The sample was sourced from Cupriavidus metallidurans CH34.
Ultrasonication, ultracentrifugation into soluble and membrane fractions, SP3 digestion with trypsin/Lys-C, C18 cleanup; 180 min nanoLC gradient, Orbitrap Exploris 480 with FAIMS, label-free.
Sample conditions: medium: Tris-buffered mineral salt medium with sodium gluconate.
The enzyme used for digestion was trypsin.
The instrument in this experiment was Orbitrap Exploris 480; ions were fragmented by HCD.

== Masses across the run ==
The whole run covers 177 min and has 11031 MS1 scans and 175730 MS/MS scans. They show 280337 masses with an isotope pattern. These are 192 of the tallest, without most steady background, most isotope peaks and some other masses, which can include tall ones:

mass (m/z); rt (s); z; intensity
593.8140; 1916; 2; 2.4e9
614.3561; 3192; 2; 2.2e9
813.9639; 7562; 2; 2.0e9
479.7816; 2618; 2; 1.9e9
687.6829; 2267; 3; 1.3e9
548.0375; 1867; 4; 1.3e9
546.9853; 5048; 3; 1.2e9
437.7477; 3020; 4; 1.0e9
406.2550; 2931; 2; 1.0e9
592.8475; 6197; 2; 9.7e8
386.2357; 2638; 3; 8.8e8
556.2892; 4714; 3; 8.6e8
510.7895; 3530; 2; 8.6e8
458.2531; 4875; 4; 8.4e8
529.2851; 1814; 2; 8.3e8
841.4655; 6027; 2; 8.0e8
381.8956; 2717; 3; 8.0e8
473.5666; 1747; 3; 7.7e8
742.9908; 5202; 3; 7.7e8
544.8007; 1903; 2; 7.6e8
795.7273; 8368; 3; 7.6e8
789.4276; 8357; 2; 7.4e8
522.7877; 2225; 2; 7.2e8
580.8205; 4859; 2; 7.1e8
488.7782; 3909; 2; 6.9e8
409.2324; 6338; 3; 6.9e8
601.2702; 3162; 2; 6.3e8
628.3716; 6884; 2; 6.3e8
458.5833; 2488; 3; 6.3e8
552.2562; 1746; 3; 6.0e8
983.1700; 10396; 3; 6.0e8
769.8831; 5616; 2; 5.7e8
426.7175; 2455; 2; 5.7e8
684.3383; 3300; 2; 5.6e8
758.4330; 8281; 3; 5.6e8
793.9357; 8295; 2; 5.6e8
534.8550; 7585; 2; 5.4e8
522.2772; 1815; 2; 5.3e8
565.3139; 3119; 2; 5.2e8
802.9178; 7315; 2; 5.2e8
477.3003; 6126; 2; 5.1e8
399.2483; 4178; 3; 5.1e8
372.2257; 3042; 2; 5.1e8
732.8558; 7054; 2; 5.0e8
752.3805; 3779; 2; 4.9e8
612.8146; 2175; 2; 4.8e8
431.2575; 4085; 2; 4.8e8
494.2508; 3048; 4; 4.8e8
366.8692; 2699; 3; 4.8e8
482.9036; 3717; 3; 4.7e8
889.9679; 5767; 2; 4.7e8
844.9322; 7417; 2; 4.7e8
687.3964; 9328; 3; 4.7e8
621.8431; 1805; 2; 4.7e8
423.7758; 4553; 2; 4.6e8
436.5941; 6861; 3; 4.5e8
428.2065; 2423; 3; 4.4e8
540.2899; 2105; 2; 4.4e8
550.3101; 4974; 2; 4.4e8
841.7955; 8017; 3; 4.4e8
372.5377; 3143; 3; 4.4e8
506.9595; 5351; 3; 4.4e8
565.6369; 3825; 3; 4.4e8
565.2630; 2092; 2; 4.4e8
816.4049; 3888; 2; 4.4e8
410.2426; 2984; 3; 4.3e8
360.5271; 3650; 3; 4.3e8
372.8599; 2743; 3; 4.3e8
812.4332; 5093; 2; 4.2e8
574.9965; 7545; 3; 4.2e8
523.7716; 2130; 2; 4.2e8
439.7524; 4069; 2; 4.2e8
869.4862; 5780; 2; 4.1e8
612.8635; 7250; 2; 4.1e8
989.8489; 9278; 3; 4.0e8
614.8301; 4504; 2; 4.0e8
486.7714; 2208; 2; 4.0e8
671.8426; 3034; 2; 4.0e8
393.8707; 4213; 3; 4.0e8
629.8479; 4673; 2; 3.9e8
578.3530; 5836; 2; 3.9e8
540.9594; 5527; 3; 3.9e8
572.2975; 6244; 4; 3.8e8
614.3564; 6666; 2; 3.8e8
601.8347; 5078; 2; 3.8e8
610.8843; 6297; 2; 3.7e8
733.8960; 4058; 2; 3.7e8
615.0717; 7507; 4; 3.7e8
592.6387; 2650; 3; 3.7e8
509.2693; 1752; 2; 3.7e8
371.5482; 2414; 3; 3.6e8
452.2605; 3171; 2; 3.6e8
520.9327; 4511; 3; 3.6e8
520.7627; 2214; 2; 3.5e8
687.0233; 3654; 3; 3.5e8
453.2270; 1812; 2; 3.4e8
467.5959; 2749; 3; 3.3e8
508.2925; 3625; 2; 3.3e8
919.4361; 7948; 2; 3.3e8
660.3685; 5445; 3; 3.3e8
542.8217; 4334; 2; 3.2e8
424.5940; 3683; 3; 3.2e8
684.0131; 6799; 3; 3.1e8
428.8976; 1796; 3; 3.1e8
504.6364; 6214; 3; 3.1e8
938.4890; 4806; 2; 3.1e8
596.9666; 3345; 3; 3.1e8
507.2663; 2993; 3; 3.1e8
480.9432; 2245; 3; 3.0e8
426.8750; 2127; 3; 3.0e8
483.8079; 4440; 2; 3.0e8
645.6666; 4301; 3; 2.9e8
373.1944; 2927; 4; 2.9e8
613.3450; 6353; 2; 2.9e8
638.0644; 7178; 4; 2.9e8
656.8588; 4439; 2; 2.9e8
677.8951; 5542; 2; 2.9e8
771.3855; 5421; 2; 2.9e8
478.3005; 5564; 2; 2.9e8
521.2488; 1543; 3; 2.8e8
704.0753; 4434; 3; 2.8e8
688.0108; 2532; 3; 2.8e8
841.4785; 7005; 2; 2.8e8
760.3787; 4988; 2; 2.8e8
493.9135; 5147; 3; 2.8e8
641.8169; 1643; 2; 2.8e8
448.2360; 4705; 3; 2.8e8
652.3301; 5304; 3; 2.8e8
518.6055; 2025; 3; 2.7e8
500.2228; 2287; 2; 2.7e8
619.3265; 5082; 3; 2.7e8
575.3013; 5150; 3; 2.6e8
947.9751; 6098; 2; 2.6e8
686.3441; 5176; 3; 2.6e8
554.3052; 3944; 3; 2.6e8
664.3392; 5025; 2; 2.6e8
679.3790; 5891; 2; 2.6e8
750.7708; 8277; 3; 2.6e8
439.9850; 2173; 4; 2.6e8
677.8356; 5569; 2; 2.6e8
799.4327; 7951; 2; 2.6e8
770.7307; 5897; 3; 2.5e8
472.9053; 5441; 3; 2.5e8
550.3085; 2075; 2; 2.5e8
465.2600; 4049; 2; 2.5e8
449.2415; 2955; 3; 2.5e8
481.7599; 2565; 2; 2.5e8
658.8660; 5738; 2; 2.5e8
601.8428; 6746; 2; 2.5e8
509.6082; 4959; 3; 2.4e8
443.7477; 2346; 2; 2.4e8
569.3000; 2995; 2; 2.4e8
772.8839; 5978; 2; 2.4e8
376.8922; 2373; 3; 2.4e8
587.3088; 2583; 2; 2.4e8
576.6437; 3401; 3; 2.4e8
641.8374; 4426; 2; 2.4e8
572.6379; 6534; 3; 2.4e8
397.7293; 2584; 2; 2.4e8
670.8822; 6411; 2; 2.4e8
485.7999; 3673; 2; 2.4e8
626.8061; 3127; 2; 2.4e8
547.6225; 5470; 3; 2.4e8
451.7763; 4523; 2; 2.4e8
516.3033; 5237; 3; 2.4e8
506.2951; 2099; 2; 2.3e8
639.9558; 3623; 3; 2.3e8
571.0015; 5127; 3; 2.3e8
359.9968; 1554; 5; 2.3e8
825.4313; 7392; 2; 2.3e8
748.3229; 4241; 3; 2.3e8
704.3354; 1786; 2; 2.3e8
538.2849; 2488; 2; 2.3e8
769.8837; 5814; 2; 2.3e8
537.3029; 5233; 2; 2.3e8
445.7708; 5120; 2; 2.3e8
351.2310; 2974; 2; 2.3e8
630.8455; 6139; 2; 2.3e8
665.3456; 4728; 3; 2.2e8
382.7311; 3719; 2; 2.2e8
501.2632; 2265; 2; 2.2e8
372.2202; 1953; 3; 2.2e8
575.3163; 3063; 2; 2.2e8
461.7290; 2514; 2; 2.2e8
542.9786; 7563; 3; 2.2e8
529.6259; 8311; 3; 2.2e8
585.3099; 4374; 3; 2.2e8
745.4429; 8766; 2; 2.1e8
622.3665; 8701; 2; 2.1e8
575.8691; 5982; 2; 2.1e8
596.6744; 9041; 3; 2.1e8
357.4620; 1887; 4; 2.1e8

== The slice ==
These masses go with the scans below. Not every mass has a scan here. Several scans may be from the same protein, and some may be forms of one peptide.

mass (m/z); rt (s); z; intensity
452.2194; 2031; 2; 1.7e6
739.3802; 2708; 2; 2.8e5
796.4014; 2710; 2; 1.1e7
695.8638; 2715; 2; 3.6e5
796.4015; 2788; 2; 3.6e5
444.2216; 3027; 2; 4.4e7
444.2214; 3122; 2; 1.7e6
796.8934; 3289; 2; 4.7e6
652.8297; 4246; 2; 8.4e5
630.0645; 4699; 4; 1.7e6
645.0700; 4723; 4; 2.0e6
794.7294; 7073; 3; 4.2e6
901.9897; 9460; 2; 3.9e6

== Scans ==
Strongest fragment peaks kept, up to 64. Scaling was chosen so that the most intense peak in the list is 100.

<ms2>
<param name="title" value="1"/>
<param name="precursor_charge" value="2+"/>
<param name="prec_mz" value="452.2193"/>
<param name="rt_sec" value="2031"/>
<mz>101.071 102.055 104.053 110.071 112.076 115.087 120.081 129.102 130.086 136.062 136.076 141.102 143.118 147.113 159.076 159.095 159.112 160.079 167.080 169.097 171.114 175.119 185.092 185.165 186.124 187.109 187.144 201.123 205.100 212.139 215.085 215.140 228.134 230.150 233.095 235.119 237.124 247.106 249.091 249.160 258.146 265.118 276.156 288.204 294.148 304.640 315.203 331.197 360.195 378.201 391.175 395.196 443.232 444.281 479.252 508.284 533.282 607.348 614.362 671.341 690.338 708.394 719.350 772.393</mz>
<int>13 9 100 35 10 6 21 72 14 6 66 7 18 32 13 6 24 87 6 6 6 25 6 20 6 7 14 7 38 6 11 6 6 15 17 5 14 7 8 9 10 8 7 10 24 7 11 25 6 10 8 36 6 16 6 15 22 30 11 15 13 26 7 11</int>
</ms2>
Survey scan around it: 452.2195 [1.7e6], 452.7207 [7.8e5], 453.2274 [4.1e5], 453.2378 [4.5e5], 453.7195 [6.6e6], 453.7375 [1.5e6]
Peptide matches:
#1 MTYLTM[+15.9949]K	95%
Ion assignments: 147.113: y1+, 294.148: y2+, 395.196: y3+, 508.284: y4+, 671.341: y5+, 772.393: y6+, 233.095: b2+, 129.102: y1-H2O+, 130.086: y1-NH3+, 230.150: y2-CH4SO+, 331.197: y3-CH4SO+, 444.281: y4-CH4SO+, 607.348: y5-CH4SO+, 708.394: y6-CH4SO+, 215.085: b2-H2O+, 205.100: a2+, 378.201: TYL internal, 479.252: TYLT internal, 104.053: immonium M, 136.076: immonium Y

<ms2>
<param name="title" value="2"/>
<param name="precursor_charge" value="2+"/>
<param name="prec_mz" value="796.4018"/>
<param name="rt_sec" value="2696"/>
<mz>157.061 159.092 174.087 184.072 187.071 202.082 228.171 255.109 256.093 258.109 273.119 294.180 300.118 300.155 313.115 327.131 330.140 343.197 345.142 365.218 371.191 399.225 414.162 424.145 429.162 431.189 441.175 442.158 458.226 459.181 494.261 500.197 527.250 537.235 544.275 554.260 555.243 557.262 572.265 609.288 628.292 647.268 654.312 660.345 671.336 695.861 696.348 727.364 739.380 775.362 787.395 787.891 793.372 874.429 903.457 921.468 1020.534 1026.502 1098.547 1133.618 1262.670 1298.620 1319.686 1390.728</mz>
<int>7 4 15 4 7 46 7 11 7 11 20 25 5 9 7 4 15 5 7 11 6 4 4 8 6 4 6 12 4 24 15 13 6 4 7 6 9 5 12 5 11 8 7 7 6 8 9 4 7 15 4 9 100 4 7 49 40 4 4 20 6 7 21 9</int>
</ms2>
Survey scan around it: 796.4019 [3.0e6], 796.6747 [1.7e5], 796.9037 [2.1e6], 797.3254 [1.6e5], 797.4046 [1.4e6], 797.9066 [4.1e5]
Peptide matches:
#1 NSAGEIVKPSDEAFK	99%
Ion assignments: 294.180: y2+, 365.218: y3+, 494.261: y4+, 609.288: y5+, 793.372: y7+, 921.468: y8+, 1020.534: y9+, 1133.618: y10+, 1262.670: y11+, 1319.686: y12+, 660.345: y12++, 1390.728: y13+, 695.861: y13++, 739.380: y14++, 202.082: b2+, 273.119: b3+, 330.140: b4+, 459.181: b5+, 572.265: b6+, 671.336: b7+, 1098.547: b11+, 1298.620: b13+, 775.362: y7-H2O+, 903.457: y8-H2O+, 184.072: b2-H2O+, 255.109: b3-H2O+, 256.093: b3-NH3+, 313.115: b4-NH3+, 441.175: b5-H2O+, 442.158: b5-NH3+, 554.260: b6-H2O+, 555.243: b6-NH3+, 654.312: b7-NH3+, 174.087: a2+, 431.189: a5+, 544.275: a6+, 787.395: prec-H2O++, 787.891: prec-NH3++, 187.071: GE internal, 228.171: VK internal, 258.109: AGE internal, 300.118: PSD internal, 300.155: GEI internal, 345.142: SAGE internal, 371.191: AGEI internal, 399.225: GEIV internal, 429.162: PSDE internal, 500.197: PSDEA internal, 647.268: PSDEAF internal

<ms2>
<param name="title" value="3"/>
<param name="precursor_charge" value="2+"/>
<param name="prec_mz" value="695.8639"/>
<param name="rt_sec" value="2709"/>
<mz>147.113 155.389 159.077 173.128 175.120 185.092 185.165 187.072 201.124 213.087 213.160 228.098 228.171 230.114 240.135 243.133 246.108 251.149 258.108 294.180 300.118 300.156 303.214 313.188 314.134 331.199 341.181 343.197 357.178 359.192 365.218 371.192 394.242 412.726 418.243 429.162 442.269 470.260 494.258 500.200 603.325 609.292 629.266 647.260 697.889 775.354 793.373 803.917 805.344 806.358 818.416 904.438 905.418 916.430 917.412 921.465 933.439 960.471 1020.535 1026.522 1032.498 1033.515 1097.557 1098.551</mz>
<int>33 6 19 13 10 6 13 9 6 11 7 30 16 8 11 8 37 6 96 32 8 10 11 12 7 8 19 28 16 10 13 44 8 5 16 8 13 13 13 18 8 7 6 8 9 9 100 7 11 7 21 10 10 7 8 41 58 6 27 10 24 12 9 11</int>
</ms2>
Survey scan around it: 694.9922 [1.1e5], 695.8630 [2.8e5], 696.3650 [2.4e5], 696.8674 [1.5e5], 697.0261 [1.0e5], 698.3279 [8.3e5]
Against scan 2, this peptide measures about 201.08 Da lighter. Shared peaks include that scan's y2+, y3+, y4+, y5+, y7+, y8+ and y9+. Moved by the same mass: scan 2's b5+ to 258.108 (b3+ here), b6+ to 371.192 (b4+ here), b7+ to 470.260 (b5+ here), b13+ to 1097.557 (b11+ here).
Peptide matches:
#1 AGEIVKPSDEAFK	99%
Ion assignments: 147.113: y1+, 294.180: y2+, 365.218: y3+, 494.258: y4+, 609.292: y5+, 793.373: y7+, 921.465: y8+, 1020.535: y9+, 258.108: b3+, 371.192: b4+, 470.260: b5+, 1026.522: b10+, 1097.557: b11+, 775.354: y7-H2O+, 904.438: y8-NH3+, 230.114: a3+, 343.197: a4+, 442.269: a5+, 159.077: GE-CO internal, 185.092: PS internal, 185.165: IV-CO internal, 187.072: GE internal, 213.160: IV internal, 228.171: VK internal, 243.133: EI internal, 300.118: PSD internal, 300.156: GEI internal, 313.188: KPS internal, 429.162: PSDE internal, 500.200: PSDEA internal, 1098.551: b11+ isotope

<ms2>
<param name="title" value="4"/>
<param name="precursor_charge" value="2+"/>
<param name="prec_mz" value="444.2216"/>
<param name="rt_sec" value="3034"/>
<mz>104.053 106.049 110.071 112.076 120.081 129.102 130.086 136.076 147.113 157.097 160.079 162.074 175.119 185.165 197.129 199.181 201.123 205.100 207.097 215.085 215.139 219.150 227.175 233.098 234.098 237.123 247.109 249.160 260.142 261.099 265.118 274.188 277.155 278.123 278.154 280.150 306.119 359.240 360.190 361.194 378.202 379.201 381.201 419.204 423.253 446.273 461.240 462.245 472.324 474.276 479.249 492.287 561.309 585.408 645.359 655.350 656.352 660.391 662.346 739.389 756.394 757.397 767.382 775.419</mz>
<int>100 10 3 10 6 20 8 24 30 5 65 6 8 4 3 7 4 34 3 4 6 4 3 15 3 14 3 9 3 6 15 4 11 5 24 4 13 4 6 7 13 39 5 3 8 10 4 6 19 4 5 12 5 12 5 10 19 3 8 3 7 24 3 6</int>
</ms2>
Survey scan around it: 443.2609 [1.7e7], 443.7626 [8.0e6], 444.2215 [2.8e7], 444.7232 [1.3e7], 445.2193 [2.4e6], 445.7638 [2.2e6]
Against scan 1, this peptide measures about 16.00 Da lighter. Recurring here: scan 1's b2+ and y1+. Shifted by that mass: scan 1's y2+ to 278.154, y3+ to 379.201, y4+ to 492.287, y5+ to 655.350, y6+ to 756.394.
Peptide matches:
#1 MTYLTMK	95%
Ion assignments: 147.113: y1+, 278.154: y2+, 379.201: y3+, 492.287: y4+, 655.350: y5+, 756.394: y6+, 233.098: b2+, 129.102: y1-H2O+, 130.086: y1-NH3+, 260.142: y2-H2O+, 361.194: y3-H2O+, 474.276: y4-H2O+, 215.085: b2-H2O+, 205.100: a2+, 197.129: LT-H2O internal, 215.139: LT internal, 237.123: TY-CO internal, 247.109: TY-H2O internal, 249.160: YL-CO internal, 265.118: TY internal, 277.155: YL internal, 360.190: TYL-H2O internal, 378.202: TYL internal, 479.249: TYLT internal, 104.053: immonium M, 136.076: immonium Y

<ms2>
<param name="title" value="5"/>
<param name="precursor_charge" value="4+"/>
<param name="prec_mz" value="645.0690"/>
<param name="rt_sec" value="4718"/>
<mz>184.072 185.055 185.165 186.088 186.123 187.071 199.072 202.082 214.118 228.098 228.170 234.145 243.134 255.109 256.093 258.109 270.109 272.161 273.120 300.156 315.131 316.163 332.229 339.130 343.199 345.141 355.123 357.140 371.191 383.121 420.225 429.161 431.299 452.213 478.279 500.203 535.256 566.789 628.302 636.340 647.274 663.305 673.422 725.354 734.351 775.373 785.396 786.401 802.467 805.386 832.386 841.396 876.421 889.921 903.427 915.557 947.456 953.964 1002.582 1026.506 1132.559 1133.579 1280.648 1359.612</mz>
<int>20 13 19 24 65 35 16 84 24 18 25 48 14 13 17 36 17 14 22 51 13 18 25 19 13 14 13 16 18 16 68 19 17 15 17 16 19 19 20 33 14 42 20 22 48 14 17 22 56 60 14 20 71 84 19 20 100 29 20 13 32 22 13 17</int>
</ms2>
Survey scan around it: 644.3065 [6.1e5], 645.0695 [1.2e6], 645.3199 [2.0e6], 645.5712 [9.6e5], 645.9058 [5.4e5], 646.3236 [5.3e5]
Peptide matches:
#1 NSAGEIVKPSDEAFK[+57.0215]AAAAGADWSK	90%
Ion assignments: 234.145: y2+, 420.225: y3+, 535.256: y4+, 663.305: y6+, 734.351: y7+, 805.386: y8+, 876.421: y9+, 947.456: y10+, 1132.559: y11+, 566.789: y11++, 841.396: y16++, 889.921: y17++, 953.964: y18++, 202.082: b2+, 273.120: b3+, 832.386: y16-H2O++, 184.072: b2-H2O+, 185.055: b2-NH3+, 255.109: b3-H2O+, 256.093: b3-NH3+, 187.071: GE internal, 214.118: AAA internal, 228.170: VK internal, 243.134: EI internal, 258.109: AGE internal, 300.156: GEI internal, 315.131: AGAD internal, 345.141: SAGE internal, 371.191: AGEI internal, 429.161: PSDE internal

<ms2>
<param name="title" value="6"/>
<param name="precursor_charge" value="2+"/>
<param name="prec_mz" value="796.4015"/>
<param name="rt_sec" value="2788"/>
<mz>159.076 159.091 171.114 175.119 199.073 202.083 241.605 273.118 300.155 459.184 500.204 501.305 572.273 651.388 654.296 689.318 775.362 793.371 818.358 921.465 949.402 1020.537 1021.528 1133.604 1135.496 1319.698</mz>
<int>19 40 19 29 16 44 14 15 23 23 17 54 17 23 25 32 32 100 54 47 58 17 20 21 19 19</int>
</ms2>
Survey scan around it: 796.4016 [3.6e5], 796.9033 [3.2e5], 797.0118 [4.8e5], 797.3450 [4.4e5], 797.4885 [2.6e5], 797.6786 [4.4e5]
The same precursor as scan 2, but 2 min later. The peaks in common include scan 2's b3+, b5+, b6+, y7+, y8+, y9+, y10+ and y12+.
Peptide matches:
#1 NSAGEIVKPSDEAFK	90%
Ion assignments: 793.371: y7+, 921.465: y8+, 1020.537: y9+, 1133.604: y10+, 1319.698: y12+, 202.083: b2+, 273.118: b3+, 459.184: b5+, 572.273: b6+, 775.362: y7-H2O+, 654.296: b7-NH3+, 159.076: SA internal, 300.155: GEI internal

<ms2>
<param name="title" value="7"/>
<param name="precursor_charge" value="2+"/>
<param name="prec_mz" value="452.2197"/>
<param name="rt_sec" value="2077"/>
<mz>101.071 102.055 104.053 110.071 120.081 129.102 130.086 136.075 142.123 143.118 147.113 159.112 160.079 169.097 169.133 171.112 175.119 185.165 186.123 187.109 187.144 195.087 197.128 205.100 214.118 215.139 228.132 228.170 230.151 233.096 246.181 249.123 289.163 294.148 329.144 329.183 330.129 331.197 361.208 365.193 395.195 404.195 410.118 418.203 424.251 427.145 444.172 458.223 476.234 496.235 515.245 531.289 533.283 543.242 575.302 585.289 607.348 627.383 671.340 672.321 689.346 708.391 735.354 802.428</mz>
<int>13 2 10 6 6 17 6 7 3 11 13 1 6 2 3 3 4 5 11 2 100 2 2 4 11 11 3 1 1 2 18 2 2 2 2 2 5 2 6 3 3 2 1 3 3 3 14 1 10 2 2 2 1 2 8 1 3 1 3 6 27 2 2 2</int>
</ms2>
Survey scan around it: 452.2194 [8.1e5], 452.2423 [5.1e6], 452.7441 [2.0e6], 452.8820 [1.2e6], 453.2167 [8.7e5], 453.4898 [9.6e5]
Same precursor as scan 1. The peaks in common include scan 1's b2+, y1+, y2+, y3+ and y5+.
Peptide matches:
#1 MTYLTM[+15.9949]K	55%
#2 something else	45%
Ion assignments: 147.113: y1+, 294.148: y2+, 395.195: y3+, 671.340: y5+, 233.096: b2+, 129.102: y1-H2O+, 130.086: y1-NH3+, 230.151: y2-CH4SO+, 331.197: y3-CH4SO+, 607.348: y5-CH4SO+, 708.391: y6-CH4SO+, 205.100: a2+, 104.053: immonium M, 136.075: immonium Y
Another precursor seems to contribute: TLNVDDVK [z=2] - 215.139: b2+, 246.181: y2+, 329.183: b3+, 361.208: y3+, 476.234: y4+, 575.302: y5+, 689.346: y6+, 802.428: y7+

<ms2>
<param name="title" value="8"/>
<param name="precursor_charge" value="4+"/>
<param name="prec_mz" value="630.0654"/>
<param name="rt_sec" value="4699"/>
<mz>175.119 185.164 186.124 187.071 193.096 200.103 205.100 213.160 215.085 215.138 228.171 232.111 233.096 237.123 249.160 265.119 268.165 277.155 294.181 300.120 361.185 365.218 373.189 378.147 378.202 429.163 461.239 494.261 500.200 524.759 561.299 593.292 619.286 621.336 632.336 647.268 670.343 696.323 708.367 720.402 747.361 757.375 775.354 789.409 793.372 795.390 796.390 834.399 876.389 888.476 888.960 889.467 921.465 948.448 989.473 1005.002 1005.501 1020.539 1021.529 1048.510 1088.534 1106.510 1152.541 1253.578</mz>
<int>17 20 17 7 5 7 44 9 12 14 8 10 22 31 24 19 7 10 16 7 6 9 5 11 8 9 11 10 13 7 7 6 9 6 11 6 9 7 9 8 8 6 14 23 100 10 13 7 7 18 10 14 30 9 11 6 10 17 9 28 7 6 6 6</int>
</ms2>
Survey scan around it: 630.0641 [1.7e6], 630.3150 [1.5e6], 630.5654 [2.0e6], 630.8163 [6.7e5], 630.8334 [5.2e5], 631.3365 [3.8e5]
Against scan 2, this peptide measures about 925.44 Da heavier. The peaks in common include scan 2's y2+, y3+, y4+, y7+, y8+ and y9+.
Peptide matches:
#1 MTYLTMK[+57.0215]NSAGEIVKPSDEAFK	85%
#2 something else	15%
Ion assignments: 294.181: y2+, 365.218: y3+, 494.261: y4+, 696.323: y6+, 793.372: y7+, 921.465: y8+, 461.239: y8++, 1020.539: y9+, 796.390: y15++, 888.960: y16++, 1005.002: y18++, 670.343: y18+++, 233.096: b2+, 277.155: y2-NH3+, 775.354: y7-H2O+, 215.085: b2-H2O+, 378.147: b3-H2O+, 619.286: b11-H2O++, 205.100: a2+, 185.164: IV-CO internal, 187.071: GE internal, 213.160: IV internal, 215.138: LT internal, 228.171: VK internal, 237.123: TY-CO internal, 265.119: TY internal, 300.120: PSD internal, 378.202: TYL internal, 429.163: PSDE internal, 500.200: PSDEA internal, 647.268: PSDEAF internal, 889.467: y16++ isotope, 1005.501: y18++ isotope

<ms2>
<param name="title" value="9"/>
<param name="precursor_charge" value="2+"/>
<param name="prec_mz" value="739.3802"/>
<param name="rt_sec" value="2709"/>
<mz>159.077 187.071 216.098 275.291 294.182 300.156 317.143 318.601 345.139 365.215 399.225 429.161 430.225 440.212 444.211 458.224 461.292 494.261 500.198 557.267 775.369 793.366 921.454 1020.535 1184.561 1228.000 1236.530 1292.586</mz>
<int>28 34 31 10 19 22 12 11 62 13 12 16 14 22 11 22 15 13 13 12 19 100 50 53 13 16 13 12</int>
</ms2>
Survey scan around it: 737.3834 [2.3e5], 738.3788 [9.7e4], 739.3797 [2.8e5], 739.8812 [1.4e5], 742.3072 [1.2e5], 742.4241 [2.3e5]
Compared with scan 3, the neutral mass is about 87.03 Da heavier. Shared peaks include that scan's y2+, y3+, y4+, y7+, y8+ and y9+. Moved by the same mass: scan 3's b3+ to 345.139 (b4+ here), b4+ to 458.224 (b5+ here).
Peptide matches:
#1 SAGEIVKPSDEAFK	99%
Ion assignments: 294.182: y2+, 365.215: y3+, 494.261: y4+, 793.366: y7+, 921.454: y8+, 1020.535: y9+, 159.077: b2+, 216.098: b3+, 345.139: b4+, 458.224: b5+, 557.267: b11++, 1184.561: b12+, 775.369: y7-H2O+, 440.212: b5-H2O+, 317.143: a4+, 187.071: GE internal, 300.156: GEI internal, 399.225: GEIV internal, 429.161: PSDE internal, 500.198: PSDEA internal

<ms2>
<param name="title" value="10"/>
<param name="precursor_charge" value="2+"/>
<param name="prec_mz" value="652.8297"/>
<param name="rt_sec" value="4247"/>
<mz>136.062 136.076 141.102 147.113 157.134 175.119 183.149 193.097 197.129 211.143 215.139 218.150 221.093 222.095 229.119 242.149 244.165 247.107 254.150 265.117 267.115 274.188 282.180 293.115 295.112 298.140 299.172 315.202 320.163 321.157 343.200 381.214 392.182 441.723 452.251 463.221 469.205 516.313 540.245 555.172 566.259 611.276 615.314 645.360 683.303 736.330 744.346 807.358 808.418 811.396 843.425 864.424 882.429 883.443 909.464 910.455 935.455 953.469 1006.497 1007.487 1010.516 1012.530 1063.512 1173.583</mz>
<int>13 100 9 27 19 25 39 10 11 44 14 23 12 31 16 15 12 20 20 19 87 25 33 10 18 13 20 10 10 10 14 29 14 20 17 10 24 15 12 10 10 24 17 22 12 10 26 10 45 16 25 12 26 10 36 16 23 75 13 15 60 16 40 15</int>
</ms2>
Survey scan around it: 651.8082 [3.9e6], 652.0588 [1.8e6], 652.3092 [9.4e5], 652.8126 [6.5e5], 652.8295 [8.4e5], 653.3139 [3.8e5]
Peptide matches:
#1 GAIGYVEYAYAK	99%
Ion assignments: 147.113: y1+, 218.150: y2+, 381.214: y3+, 452.251: y4+, 615.314: y5+, 843.425: y7+, 1006.497: y8+, 1063.512: y9+, 242.149: b3+, 299.172: b4+, 320.163: GYV internal, 392.182: YVE internal, 463.221: VEYA internal, 469.205: YAYA internal, 136.076: immonium Y

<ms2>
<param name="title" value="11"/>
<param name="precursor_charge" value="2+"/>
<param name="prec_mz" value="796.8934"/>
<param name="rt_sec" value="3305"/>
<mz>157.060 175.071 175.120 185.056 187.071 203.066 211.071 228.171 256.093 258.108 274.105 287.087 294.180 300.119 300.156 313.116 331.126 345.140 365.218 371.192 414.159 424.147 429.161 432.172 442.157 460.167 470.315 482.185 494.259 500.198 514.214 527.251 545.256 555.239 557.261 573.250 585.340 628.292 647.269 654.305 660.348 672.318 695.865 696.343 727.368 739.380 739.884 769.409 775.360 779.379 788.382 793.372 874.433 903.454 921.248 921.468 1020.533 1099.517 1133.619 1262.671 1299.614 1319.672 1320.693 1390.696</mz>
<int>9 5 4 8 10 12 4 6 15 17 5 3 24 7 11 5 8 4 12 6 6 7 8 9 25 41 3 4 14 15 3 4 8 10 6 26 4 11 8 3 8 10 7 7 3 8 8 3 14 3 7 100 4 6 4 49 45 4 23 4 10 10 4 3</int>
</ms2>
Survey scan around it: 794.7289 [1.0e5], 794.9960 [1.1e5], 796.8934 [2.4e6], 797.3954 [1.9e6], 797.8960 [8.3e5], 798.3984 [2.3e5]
Against scan 2, the neutral mass is about 0.98 Da heavier. The peaks in common include scan 2's y8+, y9+, y10+, y11+, y12+, y12++, y13++ and y14++. Moved by the same mass: that scan's b2+ to 203.066, b3+ to 274.105, b4+ to 331.126, b5+ to 460.167, b6+ to 573.250.
Peptide matches:
#1 N[+0.9840]SAGEIVKPSDEAFK	99%
Ion assignments: 294.180: y2+, 365.218: y3+, 494.259: y4+, 793.372: y7+, 921.468: y8+, 1020.533: y9+, 1133.619: y10+, 1262.671: y11+, 1319.672: y12+, 660.348: y12++, 695.865: y13++, 739.380: y14++, 203.066: b2+, 274.105: b3+, 331.126: b4+, 460.167: b5+, 573.250: b6+, 672.318: b7+, 1099.517: b11+, 1299.614: b13+, 775.360: y7-H2O+, 903.454: y8-H2O+, 185.056: b2-H2O+, 256.093: b3-H2O+, 313.116: b4-H2O+, 442.157: b5-H2O+, 555.239: b6-H2O+, 654.305: b7-H2O+, 175.071: a2+, 432.172: a5+, 545.256: a6+, 788.382: prec-NH3++, 187.071: GE internal, 228.171: VK internal, 258.108: AGE internal, 300.119: PSD internal, 300.156: GEI internal, 345.140: SAGE internal, 371.192: AGEI internal, 429.161: PSDE internal, 500.198: PSDEA internal, 647.269: PSDEAF internal, 739.884: y14++ isotope

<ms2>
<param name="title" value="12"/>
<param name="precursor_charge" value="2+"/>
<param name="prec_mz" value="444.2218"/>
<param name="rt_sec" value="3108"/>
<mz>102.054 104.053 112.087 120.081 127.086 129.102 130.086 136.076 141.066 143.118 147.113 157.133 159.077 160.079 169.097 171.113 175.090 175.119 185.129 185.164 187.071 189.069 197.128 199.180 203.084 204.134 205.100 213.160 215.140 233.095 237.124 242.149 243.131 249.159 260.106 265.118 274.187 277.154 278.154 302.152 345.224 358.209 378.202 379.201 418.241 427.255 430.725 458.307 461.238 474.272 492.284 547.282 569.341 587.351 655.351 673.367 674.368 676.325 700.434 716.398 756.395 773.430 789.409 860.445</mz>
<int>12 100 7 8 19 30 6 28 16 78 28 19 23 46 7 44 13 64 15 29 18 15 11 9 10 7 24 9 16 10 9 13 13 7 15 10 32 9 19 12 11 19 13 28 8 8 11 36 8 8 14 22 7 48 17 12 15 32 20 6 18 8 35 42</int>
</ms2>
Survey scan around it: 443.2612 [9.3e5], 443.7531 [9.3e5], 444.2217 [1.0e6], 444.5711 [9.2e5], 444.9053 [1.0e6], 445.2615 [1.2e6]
The same precursor as scan 4. Recurring here: that scan's b2+, y1+, y2+, y3+, y4+, y5+ and y6+.
Peptide matches:
#1 MTYLTMK	95%
Ion assignments: 147.113: y1+, 278.154: y2+, 379.201: y3+, 492.284: y4+, 655.351: y5+, 756.395: y6+, 233.095: b2+, 129.102: y1-H2O+, 130.086: y1-NH3+, 474.272: y4-H2O+, 205.100: a2+, 378.202: TYL internal, 104.053: immonium M, 136.076: immonium Y
Another precursor seems to contribute: VAMGLALEEKDR [z=3] - 171.113: b2+, 175.119: y1+, 302.152: b3+, 418.241: y3+, 547.282: y4+, 676.325: y5+, 789.409: y6+, 860.445: y7+

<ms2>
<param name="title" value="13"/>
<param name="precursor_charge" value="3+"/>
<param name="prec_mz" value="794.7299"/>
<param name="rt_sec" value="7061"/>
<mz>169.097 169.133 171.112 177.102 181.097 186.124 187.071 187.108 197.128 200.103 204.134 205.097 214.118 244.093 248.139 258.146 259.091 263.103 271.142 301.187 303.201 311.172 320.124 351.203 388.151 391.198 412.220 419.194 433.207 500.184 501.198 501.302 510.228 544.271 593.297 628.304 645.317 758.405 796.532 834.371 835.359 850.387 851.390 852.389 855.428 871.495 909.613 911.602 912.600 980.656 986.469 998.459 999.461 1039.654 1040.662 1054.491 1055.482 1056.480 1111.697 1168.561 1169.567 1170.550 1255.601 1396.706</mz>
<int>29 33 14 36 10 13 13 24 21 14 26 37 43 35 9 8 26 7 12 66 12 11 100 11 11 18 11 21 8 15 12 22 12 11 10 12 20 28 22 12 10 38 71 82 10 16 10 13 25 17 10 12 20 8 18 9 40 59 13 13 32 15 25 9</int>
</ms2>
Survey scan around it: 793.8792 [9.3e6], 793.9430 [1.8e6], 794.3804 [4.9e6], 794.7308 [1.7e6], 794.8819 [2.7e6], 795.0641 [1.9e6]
Peptide matches:
#1 [+57.0215]-AAAAGADWSKSFYQILTNEPGK	20%
#2 AAAAGADWSK[+57.0215]SFYQILTNEPGK	15%
#3 something else	65%
Positional isomers that this scan does not fully resolve.
Ion assignments under the best match: 204.134: y2+, 301.187: y3+, 544.271: y5+, 645.317: y6+, 758.405: y7+, 871.495: y8+, 1396.706: y12+, 200.103: b2+, 271.142: b3+, 986.469: b10+, 186.124: y2-H2O+, 187.108: y2-NH3+, 412.220: y4-H2O+, 1055.482: b11-H2O+, 1056.480: b11-NH3+, 214.118: AAA internal, 244.093: GAD internal

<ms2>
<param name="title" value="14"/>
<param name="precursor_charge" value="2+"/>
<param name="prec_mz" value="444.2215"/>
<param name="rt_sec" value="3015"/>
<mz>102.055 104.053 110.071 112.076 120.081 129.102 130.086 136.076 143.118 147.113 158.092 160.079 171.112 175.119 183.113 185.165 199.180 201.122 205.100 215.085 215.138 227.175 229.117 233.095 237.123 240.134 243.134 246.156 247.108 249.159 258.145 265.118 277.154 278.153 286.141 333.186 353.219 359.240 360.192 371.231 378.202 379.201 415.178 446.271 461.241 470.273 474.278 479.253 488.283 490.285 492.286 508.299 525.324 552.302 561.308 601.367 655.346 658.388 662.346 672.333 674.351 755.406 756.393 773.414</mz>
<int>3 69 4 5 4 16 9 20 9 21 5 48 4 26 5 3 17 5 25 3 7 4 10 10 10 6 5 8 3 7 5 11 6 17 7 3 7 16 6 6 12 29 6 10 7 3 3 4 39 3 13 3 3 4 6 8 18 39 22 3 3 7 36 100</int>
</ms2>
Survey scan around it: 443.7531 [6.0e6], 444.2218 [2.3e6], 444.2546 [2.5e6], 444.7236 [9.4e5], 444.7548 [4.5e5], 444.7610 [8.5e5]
The same precursor as scan 4 and at about the same time. Shared peaks include that scan's b2+, y1+, y2+, y3+, y4+, y5+ and y6+.
Peptide matches:
#1 MTYLTMK	95%
Ion assignments: 147.113: y1+, 278.153: y2+, 379.201: y3+, 492.286: y4+, 655.346: y5+, 756.393: y6+, 233.095: b2+, 129.102: y1-H2O+, 130.086: y1-NH3+, 474.278: y4-H2O+, 215.085: b2-H2O+, 205.100: a2+, 360.192: TYL-H2O internal, 378.202: TYL internal, 479.253: TYLT internal, 104.053: immonium M, 136.076: immonium Y

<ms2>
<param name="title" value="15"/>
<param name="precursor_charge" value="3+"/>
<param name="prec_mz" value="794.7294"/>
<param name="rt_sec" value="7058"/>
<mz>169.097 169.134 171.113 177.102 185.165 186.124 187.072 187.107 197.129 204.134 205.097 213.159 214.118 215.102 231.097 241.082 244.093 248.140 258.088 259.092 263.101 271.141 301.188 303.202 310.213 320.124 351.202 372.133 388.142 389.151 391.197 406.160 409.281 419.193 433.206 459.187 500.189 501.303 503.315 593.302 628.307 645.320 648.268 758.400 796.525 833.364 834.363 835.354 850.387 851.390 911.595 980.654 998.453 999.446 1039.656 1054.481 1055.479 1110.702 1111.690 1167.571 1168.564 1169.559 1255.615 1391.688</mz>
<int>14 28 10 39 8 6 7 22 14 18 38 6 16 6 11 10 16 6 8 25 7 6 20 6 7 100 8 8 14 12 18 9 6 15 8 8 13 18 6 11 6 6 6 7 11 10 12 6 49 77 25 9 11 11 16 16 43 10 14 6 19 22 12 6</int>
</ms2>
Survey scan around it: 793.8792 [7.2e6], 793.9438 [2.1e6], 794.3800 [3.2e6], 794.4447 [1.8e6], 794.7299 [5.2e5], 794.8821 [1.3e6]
Peptide matches:
#1 AAAAGADWSK[+57.0215]SFYQILTNEPGK	30%
#2 something else	70%
Ion assignments: 204.134: y2+, 301.188: y3+, 645.320: y6+, 758.400: y7+, 214.118: b3+, 187.107: y2-NH3+, 186.124: a3+

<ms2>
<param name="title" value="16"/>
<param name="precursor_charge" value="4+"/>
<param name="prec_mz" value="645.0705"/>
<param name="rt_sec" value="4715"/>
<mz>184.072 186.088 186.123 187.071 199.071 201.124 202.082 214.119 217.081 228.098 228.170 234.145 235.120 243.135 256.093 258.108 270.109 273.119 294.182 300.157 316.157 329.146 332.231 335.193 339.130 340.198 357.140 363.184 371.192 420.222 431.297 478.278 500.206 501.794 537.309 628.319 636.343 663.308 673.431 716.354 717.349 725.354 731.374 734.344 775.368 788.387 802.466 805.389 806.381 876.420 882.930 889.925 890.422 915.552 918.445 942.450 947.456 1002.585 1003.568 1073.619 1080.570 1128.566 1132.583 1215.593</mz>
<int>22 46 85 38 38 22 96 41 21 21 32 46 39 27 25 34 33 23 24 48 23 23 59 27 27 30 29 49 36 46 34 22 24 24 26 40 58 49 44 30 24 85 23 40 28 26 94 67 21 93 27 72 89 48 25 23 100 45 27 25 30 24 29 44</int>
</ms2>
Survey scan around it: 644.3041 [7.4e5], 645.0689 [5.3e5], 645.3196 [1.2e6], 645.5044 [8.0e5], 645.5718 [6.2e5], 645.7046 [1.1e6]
Peptide matches:
#1 NSAGEIVKPSDEAFK[+57.0215]AAAAGADWSK	35%
#2 something else	65%
Ion assignments: 234.145: y2+, 420.222: y3+, 663.308: y6+, 734.344: y7+, 805.389: y8+, 876.420: y9+, 947.456: y10+, 1132.583: y11+, 889.925: y17++, 202.082: b2+, 273.119: b3+, 184.072: b2-H2O+, 256.093: b3-NH3+, 214.119: AAA internal, 258.108: AGE internal, 300.157: GEI internal, 371.192: AGEI internal, 890.422: y17++ isotope

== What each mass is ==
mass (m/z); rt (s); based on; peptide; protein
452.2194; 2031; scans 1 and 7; MTYLTM[+15.9949]K; pstS
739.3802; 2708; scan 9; SAGEIVKPSDEAFK; pstS
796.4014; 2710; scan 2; NSAGEIVKPSDEAFK; pstS
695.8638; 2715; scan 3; AGEIVKPSDEAFK; pstS
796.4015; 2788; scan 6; NSAGEIVKPSDEAFK; pstS
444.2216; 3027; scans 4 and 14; MTYLTMK; pstS
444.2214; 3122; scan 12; MTYLTMK; pstS
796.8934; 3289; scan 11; N[+0.9840]SAGEIVKPSDEAFK; pstS
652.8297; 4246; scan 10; GAIGYVEYAYAK; pstS
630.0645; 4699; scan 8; MTYLTMK[+57.0215]NSAGEIVKPSDEAFK; pstS
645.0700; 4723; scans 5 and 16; NSAGEIVKPSDEAFK[+57.0215]AAAAGADWSK; pstS
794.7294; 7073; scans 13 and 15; AAAAGADWSK[+57.0215]SFYQILTNEPGK (only a guess); pstS, if the peptide is right
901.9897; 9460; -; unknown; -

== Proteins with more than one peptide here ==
- Scans 1, 2, 3, 4, 5, 6, 8, 9, 10, 11, 12 and 14: 7 peptides of Phosphate-binding protein PstS (pstS, Q1LLB2). These scans cover residues 211-222 and 226-257 of its 343 residues. Scans 7, 13, 15 and 16 may belong here too.